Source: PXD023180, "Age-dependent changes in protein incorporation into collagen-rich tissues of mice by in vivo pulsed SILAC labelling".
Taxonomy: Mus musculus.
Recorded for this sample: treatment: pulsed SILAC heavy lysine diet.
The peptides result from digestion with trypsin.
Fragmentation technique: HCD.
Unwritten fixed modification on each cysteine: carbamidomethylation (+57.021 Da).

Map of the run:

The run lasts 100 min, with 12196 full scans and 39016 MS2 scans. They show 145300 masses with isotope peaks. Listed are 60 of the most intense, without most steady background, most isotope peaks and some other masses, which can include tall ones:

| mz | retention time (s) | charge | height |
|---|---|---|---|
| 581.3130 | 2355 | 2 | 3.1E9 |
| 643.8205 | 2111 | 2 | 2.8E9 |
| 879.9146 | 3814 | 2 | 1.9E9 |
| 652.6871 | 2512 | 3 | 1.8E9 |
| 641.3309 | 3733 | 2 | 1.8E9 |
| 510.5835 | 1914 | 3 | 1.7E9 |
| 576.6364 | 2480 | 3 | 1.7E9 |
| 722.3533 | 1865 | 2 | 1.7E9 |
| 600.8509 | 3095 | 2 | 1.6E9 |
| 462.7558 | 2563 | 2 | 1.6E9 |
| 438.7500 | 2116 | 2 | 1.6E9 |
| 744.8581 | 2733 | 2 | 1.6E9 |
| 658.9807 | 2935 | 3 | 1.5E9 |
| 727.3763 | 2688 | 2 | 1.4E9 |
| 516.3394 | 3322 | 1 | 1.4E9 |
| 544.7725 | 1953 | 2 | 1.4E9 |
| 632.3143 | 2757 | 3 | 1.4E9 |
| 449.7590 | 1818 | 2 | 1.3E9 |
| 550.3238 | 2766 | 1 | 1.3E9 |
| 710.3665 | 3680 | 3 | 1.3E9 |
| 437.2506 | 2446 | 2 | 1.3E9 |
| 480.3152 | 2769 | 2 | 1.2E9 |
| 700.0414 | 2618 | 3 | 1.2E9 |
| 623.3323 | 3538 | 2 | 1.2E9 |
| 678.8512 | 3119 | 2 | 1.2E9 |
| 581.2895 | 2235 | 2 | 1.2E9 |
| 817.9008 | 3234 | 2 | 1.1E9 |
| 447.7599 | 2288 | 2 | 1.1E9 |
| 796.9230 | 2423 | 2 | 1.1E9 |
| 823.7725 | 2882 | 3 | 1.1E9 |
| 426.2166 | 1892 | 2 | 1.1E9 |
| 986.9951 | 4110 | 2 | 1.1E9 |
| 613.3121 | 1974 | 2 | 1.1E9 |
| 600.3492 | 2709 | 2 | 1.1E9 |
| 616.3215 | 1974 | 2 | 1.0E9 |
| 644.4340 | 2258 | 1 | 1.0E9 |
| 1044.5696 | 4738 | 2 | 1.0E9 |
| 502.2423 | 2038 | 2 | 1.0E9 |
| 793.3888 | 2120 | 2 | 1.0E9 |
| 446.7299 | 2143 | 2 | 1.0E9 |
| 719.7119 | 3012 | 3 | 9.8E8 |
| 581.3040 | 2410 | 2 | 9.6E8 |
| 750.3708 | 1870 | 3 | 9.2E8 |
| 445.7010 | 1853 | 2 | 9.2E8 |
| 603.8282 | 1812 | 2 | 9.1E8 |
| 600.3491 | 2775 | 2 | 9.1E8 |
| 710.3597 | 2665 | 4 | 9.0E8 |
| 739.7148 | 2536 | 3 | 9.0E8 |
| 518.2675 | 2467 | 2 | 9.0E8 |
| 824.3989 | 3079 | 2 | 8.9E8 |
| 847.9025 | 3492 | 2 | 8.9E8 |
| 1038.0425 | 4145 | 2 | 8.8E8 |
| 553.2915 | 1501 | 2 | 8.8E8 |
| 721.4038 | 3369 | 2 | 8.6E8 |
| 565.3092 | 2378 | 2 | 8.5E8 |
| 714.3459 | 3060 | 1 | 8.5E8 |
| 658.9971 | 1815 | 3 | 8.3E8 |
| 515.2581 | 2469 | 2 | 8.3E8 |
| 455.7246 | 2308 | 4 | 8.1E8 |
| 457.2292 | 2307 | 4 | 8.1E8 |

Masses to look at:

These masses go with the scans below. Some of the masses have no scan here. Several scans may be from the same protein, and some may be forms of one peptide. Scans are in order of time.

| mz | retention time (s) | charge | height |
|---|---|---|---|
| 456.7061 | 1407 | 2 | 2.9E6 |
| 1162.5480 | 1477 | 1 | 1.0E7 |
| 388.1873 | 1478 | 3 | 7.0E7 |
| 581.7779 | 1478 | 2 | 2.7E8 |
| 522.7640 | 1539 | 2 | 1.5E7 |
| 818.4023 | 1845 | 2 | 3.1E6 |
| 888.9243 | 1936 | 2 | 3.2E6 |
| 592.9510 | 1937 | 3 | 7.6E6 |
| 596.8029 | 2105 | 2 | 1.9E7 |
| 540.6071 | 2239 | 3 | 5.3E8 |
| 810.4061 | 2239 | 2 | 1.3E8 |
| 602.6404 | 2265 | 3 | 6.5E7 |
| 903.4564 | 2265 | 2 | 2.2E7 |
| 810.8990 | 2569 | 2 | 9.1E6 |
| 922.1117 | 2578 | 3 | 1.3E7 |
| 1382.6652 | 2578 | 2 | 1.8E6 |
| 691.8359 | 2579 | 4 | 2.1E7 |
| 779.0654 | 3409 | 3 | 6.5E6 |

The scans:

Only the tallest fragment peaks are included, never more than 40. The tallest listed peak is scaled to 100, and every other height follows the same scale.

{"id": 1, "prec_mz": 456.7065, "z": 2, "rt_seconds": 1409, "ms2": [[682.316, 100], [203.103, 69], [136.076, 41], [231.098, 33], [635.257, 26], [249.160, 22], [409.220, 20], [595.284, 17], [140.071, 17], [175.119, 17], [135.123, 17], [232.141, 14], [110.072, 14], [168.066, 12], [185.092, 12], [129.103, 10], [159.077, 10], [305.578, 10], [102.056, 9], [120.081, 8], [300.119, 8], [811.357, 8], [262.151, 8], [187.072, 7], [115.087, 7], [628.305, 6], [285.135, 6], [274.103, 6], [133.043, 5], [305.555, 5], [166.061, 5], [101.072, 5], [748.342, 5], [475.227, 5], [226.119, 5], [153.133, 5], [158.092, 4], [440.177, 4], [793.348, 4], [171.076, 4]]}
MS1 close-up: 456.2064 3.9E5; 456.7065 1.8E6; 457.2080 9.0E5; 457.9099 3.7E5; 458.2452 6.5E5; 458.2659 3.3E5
Identified fragments: y1+ +R = 175.119, y2+ +S = 262.151, y3+ +F = 409.220, y5+ +GE = 595.284, y6+ +S = 682.316, y7+ +E = 811.357, b2+ +TE = 231.098, y1-NH3+ = 158.092, y7-H2O+ = 793.348, b3-H2O+ = 300.119, a2+ = 203.103, internal GE-CO = 159.077, internal GE = 187.072, internal ESG = 274.103, imm(E) = 102.056, imm(F) = 120.081
Interpretation: TESGEFSR
Confidence: 0.99
Not ruled out: none in contention

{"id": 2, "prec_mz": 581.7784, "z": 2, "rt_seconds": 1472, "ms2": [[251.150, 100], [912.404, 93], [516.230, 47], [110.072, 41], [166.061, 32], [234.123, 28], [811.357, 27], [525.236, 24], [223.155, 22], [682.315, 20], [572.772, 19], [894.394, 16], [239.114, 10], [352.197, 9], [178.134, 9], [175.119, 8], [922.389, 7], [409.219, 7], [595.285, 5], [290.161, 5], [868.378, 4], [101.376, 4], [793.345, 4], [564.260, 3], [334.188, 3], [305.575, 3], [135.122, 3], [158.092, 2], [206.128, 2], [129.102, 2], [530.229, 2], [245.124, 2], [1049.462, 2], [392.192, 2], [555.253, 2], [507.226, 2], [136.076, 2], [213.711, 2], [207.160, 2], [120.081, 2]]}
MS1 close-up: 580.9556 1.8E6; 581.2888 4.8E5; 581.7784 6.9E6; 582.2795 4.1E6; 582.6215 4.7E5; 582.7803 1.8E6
Compared with scan 1, the neutral mass is about 250.14 Da heavier. The peaks in common include scan 1's y1+, y3+, y5+, y6+ and y7+.
Identified fragments: y1+ +R = 175.119, y3+ +FS = 409.219, y5+ +GE = 595.285, y6+ +S = 682.315, y7+ +E = 811.357, y8+ +T = 912.404, y9+ +H = 1049.462, y9++ = 525.236, b2+ +LH = 251.150, b3+ +T = 352.197, y1-NH3+ = 158.092, y2-NH3+ = 245.124, y3-NH3+ = 392.192, y7-H2O+ = 793.345, y8-H2O+ = 894.394, y9-H2O++ = 516.230, b3-H2O+ = 334.188, a2+ = 223.155, prec-H2O++ = 572.772, internal HT = 239.114, imm(H) = 110.072, imm(F) = 120.081
Interpretation: LHTESGEFSR
Confidence: 0.99
Not ruled out: none in contention

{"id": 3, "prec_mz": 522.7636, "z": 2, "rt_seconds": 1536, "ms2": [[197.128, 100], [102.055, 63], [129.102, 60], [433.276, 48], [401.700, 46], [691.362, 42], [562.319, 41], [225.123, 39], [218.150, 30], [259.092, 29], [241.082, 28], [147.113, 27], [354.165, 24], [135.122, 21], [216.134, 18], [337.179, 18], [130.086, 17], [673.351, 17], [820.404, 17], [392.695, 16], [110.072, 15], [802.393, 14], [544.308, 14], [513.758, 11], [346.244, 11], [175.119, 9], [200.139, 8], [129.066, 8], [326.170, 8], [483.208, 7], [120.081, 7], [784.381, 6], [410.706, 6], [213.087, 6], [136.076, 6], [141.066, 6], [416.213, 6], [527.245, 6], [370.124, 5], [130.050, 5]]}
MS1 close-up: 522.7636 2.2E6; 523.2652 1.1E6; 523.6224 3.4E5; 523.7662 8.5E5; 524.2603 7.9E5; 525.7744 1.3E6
Identified fragments: y1+ +K = 147.113, y2+ +A = 218.150, y3+ +K = 346.244, y4+ +S = 433.276, y5+ +E = 562.319, y6+ +E = 691.362, y7+ +E = 820.404, y7++ = 410.706, b2+ +(pyro)-QL = 225.123, b3+ +E = 354.165, b4+ +E = 483.208, y1-H2O+ = 129.102, y1-NH3+ = 130.086, y2-H2O+ = 200.139, y5-H2O+ = 544.308, y6-H2O+ = 673.351, y6-H2O++ = 337.179, y7-H2O+ = 802.393, y7-H2O++ = 401.700, a2+ = 197.128, a3+ = 326.170, prec-H2O++ = 513.758, internal SK = 216.134, internal EE-H2O = 241.082, internal EE = 259.092, internal ESKA = 416.213, imm(E) = 102.055
Interpretation: (pyro)-QLEEESKAK
Confidence: 0.99
Not ruled out: none in contention

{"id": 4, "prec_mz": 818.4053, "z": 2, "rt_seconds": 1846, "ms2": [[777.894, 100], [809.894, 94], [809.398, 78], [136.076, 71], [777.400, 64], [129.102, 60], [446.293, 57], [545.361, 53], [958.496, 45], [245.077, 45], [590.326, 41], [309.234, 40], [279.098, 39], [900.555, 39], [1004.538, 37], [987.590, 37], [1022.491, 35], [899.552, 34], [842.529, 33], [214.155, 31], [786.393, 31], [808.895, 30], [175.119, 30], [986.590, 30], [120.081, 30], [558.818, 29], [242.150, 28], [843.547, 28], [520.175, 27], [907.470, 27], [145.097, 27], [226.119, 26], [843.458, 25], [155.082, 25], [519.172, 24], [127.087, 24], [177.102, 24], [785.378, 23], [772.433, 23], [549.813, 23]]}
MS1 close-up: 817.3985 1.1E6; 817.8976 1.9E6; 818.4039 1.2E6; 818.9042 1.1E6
Identified fragments: y1+ +R = 175.119, y5+ = 590.326, y8+ +AM(ox)V = 907.470, y9+ +D = 1022.491, b2+ +QL = 242.150, y7-CH4SO+ = 772.433, y9-CH4SO+ = 958.496, a2+ = 214.155, prec-H2O++ = 809.398, prec-NH3++ = 809.894
Interpretation: QLDEKDAM(ox)VSQLSR
Confidence: 0.90
Not ruled out: none in contention

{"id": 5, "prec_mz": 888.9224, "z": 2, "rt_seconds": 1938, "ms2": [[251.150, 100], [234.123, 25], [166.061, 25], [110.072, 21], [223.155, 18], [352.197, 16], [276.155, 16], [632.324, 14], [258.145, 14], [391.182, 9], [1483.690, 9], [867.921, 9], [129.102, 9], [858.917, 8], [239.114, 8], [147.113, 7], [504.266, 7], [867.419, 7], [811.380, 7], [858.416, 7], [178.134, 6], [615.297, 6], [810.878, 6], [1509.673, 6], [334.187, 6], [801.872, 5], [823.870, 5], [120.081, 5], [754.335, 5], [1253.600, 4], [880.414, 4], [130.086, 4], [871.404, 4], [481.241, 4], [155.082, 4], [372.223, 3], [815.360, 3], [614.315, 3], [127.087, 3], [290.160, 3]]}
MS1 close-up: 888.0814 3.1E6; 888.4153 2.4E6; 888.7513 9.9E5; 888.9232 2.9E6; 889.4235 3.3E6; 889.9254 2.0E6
Identified fragments: y1+ +K = 147.113, y2+ +E = 276.155, y3+ +D = 391.182, y4+ +L = 504.266, y5+ +Q = 632.324, b2+ +LH = 251.150, b3+ +T = 352.197, b4+ +E = 481.241, b7+ +SGE = 754.335, y1-H2O+ = 129.102, y1-NH3+ = 130.086, y2-H2O+ = 258.145, y5-H2O+ = 614.315, y5-NH3+ = 615.297, y13-NH3+ = 1509.673, y14-NH3++ = 823.870, b3-H2O+ = 334.187, b13-H2O+ = 1483.690, a2+ = 223.155, prec-NH3++ = 880.414, internal HT = 239.114, imm(H) = 110.072, imm(F) = 120.081
Interpretation: LHTESGEFSR(cit)QLDEK
Confidence: 0.90
Not ruled out: none in contention

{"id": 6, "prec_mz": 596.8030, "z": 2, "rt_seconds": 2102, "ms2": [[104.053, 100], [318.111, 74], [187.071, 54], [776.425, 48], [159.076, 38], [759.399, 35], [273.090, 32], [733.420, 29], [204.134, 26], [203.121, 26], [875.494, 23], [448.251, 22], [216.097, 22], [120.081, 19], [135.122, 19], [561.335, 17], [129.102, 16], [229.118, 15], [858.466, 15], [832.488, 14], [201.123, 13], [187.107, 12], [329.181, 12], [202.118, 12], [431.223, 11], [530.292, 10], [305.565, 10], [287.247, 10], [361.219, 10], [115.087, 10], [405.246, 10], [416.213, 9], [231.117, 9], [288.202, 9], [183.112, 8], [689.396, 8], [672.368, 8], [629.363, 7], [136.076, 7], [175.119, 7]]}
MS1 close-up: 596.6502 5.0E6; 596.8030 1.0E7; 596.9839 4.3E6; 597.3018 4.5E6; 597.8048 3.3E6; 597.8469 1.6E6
Identified fragments: y2+ +GK = 204.134, y3+ +R(cit) = 361.219, y4+ +S = 448.251, y5+ +L = 561.335, y6+ +Q = 689.396, y7+ +S = 776.425, y8+ +V = 875.494, b2+ +DA = 187.071, b3+ +M = 318.111, y1-H2O+ = 129.102, y2-NH3+ = 187.107, y4-NH3+ = 431.223, y6-NH3+ = 672.368, y7-NH3+ = 759.399, y8-NH3+ = 858.466, a2+ = 159.076, internal LS-H2O = 183.112, internal LS = 201.123, internal MV-CO = 203.121, internal SQ = 216.097, internal MV = 231.117, internal SQL = 329.181, internal SQLS = 416.213, imm(M) = 104.053
Interpretation: DAMVSQLSR(cit)GK
Confidence: 0.90
Not ruled out: none in contention

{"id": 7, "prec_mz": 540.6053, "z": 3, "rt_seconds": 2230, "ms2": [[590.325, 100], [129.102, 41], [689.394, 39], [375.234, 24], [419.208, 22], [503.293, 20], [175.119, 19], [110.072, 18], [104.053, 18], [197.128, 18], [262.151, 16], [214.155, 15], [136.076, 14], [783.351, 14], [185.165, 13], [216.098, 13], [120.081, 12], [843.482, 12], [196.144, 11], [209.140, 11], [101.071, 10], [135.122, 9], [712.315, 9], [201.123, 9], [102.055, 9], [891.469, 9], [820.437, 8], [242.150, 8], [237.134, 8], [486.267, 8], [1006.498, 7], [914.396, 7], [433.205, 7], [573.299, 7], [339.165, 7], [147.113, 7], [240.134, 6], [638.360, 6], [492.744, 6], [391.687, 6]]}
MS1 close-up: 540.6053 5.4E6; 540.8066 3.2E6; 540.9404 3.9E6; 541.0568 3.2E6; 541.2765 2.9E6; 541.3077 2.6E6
Relative to scan 4, the neutral mass is about 16.00 Da lighter. The peaks in common include scan 4's b2+, y1+ and y5+. Shifted by that mass: that scan's y8+ to 891.469, y9+ to 1006.498.
Identified fragments: y1+ +R = 175.119, y2+ +S = 262.151, y3+ +L = 375.234, y4+ +Q = 503.293, y5+ +S = 590.325, y6+ +V = 689.394, y7+ +M = 820.437, y8+ +A = 891.469, y9+ +D = 1006.498, b2+ +QL = 242.150, y4-NH3+ = 486.267, y5-NH3+ = 573.299, b3-H2O+ = 339.165, b6-NH3+ = 712.315, b7-NH3+ = 783.351, b7-H2O++ = 391.687, b8-NH3+ = 914.396, a1+ = 101.071, a2+ = 214.155, internal LS = 201.123, internal SQ = 216.098, imm(E) = 102.055, imm(M) = 104.053
Interpretation: QLDEKDAMVSQLSR
Confidence: 0.99
Not ruled out: none in contention

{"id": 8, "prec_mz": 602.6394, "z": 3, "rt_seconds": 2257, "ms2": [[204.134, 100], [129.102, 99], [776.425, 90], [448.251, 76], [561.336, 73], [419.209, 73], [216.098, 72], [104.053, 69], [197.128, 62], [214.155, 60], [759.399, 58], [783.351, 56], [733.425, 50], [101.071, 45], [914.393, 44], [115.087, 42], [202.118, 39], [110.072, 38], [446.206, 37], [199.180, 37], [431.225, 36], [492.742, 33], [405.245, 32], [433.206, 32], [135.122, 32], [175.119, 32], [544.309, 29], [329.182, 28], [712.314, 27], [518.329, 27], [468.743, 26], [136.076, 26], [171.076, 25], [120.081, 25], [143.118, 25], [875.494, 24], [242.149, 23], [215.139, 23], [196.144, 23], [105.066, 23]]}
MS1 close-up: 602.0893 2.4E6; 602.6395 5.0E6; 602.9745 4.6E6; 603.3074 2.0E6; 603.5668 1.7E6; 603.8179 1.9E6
Identified fragments: y2+ +GK = 204.134, y4+ +SR(cit) = 448.251, y5+ +L = 561.336, y7+ +SQ = 776.425, y8+ +V = 875.494, b2+ +QL = 242.149, y1-H2O+ = 129.102, y4-NH3+ = 431.225, y5-NH3+ = 544.309, y7-NH3+ = 759.399, b6-NH3+ = 712.314, b7-NH3+ = 783.351, b8-NH3+ = 914.393, a1+ = 101.071, a2+ = 214.155, a3+ = 329.182, internal SQ = 216.098, internal KDAM = 446.206, imm(M) = 104.053
Interpretation: QLDEKDAMVSQLSR(cit)GK
Confidence: 0.40
Not ruled out: none in contention

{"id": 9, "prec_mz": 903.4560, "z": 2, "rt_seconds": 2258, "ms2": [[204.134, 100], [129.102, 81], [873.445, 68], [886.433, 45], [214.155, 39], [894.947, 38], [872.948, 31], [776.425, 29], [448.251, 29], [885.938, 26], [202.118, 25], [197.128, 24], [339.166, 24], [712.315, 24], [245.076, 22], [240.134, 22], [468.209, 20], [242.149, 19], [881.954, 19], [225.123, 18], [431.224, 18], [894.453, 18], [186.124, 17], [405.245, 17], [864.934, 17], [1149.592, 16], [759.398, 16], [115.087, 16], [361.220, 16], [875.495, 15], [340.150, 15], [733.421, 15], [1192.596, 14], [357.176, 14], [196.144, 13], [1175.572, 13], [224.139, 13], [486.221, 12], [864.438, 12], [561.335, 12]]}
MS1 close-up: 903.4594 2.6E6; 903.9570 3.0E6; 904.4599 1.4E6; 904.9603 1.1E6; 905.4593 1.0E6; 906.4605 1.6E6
Compared with scan 6, this peptide measures about 613.31 Da heavier. Shared peaks include that scan's y2+, y3+, y4+, y5+, y7+ and y8+.
Identified fragments: y2+ +GK = 204.134, y3+ +R(cit) = 361.220, y4+ +S = 448.251, y5+ +L = 561.335, y7+ +SQ = 776.425, y8+ +V = 875.495, y11+ +DAM = 1192.596, b2+ +QL = 242.149, b3+ +D = 357.176, b4+ +E = 486.221, y1-H2O+ = 129.102, y2-H2O+ = 186.124, y4-NH3+ = 431.224, y7-NH3+ = 759.398, y11-NH3+ = 1175.572, b2-H2O+ = 224.139, b2-NH3+ = 225.123, b3-H2O+ = 339.166, b3-NH3+ = 340.150, b4-H2O+ = 468.209, b6-NH3+ = 712.315, a2+ = 214.155, prec-H2O++ = 894.453, prec-NH3++ = 894.947, internal DE = 245.076
Interpretation: QLDEKDAMVSQLSR(cit)GK
Confidence: 0.90
Not ruled out: none in contention

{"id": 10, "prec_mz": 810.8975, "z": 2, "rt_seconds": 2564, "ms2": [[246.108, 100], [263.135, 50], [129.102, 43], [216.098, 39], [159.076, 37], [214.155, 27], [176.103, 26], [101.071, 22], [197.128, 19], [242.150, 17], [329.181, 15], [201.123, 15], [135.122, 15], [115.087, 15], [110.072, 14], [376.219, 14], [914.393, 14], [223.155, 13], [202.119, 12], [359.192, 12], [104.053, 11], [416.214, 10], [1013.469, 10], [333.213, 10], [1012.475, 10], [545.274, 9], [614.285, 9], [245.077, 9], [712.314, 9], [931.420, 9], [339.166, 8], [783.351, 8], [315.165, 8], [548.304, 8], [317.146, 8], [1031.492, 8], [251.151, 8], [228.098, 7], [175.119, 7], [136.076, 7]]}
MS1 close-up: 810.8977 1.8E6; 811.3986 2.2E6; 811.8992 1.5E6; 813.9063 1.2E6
Identified fragments: y1+ +R(cit) = 176.103, y2+ +S = 263.135, y3+ +L = 376.219, b2+ +QL = 242.150, b8+ = 931.420, y1-NH3+ = 159.076, y2-NH3+ = 246.108, y3-NH3+ = 359.192, b3-H2O+ = 339.166, b6-NH3+ = 712.314, b7-NH3+ = 783.351, b8-NH3+ = 914.393, b9-H2O+ = 1012.475, b9-NH3+ = 1013.469, b11-H2O++ = 614.285, a1+ = 101.071, a2+ = 214.155, a3+ = 329.181, internal LS = 201.123, internal SQ = 216.098, internal DE = 245.077, internal KDA = 315.165, internal SQLS = 416.214, imm(M) = 104.053
Interpretation: QLDEKDAMVSQLSR(cit)
Confidence: 0.40
Not ruled out: none in contention

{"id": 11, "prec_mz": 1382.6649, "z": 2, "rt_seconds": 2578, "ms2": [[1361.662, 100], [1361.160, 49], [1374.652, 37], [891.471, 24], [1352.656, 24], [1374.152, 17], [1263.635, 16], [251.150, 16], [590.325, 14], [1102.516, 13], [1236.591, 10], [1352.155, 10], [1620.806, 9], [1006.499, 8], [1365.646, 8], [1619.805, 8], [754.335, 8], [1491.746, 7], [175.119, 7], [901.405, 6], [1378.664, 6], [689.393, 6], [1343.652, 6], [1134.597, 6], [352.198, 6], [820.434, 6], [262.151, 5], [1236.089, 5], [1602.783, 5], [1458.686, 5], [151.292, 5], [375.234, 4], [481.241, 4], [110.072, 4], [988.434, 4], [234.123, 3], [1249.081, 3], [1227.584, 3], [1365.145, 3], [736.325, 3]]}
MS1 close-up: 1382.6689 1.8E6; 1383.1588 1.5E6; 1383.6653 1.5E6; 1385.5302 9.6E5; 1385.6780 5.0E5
Against scan 5, the neutral mass is about 987.48 Da heavier. Shared peaks include scan 5's b2+, b3+, b4+ and b7+. Shifted by that mass: that scan's y1+ to 1134.597 (y10+ here), y2+ to 1263.635 (y11+ here), y3+ to 1378.664 (y12+ here), y4+ to 1491.746 (y13+ here), y5+ to 1619.805 (y14+ here).
Identified fragments: y1+ +R = 175.119, y2+ +S = 262.151, y3+ +L = 375.234, y5+ +SQ = 590.325, y6+ +V = 689.393, y7+ +M = 820.434, y8+ +A = 891.471, y9+ +D = 1006.499, y10+ +K = 1134.597, y11+ +E = 1263.635, y12+ +D = 1378.664, y13+ +L = 1491.746, y14+ +Q = 1619.805, b2+ +LH = 251.150, b3+ +T = 352.198, b4+ +E = 481.241, b7+ +SGE = 754.335, b8+ +F = 901.405, b9+ +S = 988.434, y14-NH3+ = 1602.783, y22-NH3++ = 1249.081, b7-H2O+ = 736.325, prec-NH3++ = 1374.152, imm(H) = 110.072, prec-NH3++ isotope = 1374.652, y14+ isotope = 1620.806
Interpretation: LHTESGEFSR(cit)QLDEKDAMVSQLSR
Confidence: 0.99
Not ruled out: none in contention

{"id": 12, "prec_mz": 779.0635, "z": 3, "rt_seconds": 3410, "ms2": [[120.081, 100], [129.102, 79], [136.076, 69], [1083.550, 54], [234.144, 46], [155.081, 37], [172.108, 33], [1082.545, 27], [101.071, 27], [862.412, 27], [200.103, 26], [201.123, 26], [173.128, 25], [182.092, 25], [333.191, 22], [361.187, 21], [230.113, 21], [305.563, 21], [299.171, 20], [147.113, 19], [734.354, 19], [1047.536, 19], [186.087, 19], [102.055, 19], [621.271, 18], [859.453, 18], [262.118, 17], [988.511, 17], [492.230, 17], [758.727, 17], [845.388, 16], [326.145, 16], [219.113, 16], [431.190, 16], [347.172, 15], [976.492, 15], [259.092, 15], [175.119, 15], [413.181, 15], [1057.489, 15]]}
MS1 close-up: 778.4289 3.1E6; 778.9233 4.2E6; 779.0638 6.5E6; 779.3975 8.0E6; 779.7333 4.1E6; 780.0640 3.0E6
Identified fragments: y1+ +K = 147.113, y2+ +S = 234.144, y4+ +EE = 492.230, y5+ +E = 621.271, y6+ +L = 734.354, y7+ +Q = 862.412, b2+ +QA = 200.103, b3+ +F = 347.172, y1-H2O+ = 129.102, y7-NH3+ = 845.388, b2-H2O+ = 182.092, b4-NH3+ = 431.190, b9-H2O+ = 1057.489, a1+ = 101.071, a2+ = 172.108, imm(E) = 102.055, imm(F) = 120.081
Interpretation: QAFTQQIEELKR(cit)QLEEESK
Confidence: 0.40
Not ruled out: none in contention

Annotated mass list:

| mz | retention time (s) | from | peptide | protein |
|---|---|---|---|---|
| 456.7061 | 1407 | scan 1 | TESGEFSR | Myh4 (or a close relative) |
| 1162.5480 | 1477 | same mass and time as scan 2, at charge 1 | LHTESGEFSR | Myh4 |
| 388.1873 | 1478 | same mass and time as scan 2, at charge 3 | LHTESGEFSR | Myh4 |
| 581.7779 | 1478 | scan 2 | LHTESGEFSR | Myh4 |
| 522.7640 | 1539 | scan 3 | (pyro)-QLEEESKAK | Myh4 (or a close relative) |
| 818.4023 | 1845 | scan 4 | QLDEKDAM(ox)VSQLSR | Myh4 |
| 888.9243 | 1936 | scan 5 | LHTESGEFSR(cit)QLDEK | Myh4 |
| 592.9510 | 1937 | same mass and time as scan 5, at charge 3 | LHTESGEFSR(cit)QLDEK | Myh4 |
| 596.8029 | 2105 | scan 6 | DAMVSQLSR(cit)GK | Myh4 |
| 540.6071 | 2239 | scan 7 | QLDEKDAMVSQLSR | Myh4 |
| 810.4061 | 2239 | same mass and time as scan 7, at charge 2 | QLDEKDAMVSQLSR | Myh4 |
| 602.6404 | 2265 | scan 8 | QLDEKDAMVSQLSR(cit)GK (only a guess) | Myh4, if the peptide is right |
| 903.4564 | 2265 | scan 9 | QLDEKDAMVSQLSR(cit)GK | Myh4 |
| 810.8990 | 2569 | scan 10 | QLDEKDAMVSQLSR(cit) (only a guess) | Myh4, if the peptide is right |
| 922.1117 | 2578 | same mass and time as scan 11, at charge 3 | LHTESGEFSR(cit)QLDEKDAMVSQLSR | Myh4 |
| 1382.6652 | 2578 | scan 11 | LHTESGEFSR(cit)QLDEKDAMVSQLSR | Myh4 |
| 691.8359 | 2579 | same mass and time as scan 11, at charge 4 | LHTESGEFSR(cit)QLDEKDAMVSQLSR | Myh4 |
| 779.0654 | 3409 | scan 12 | QAFTQQIEELKR(cit)QLEEESK (only a guess) | Myh4, if the peptide is right |

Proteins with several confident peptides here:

- Scans 1, 2, 3, 4, 5, 6, 7, 9 and 11: 8 peptides of Myosin-4 (Myh4, Q5SX39). These scans cover residues 1284-1309 and 1322-1330 of its 1939 residues. 2 of the peptides could also come from a close relative. Scans 8, 10 and 12 may belong here too.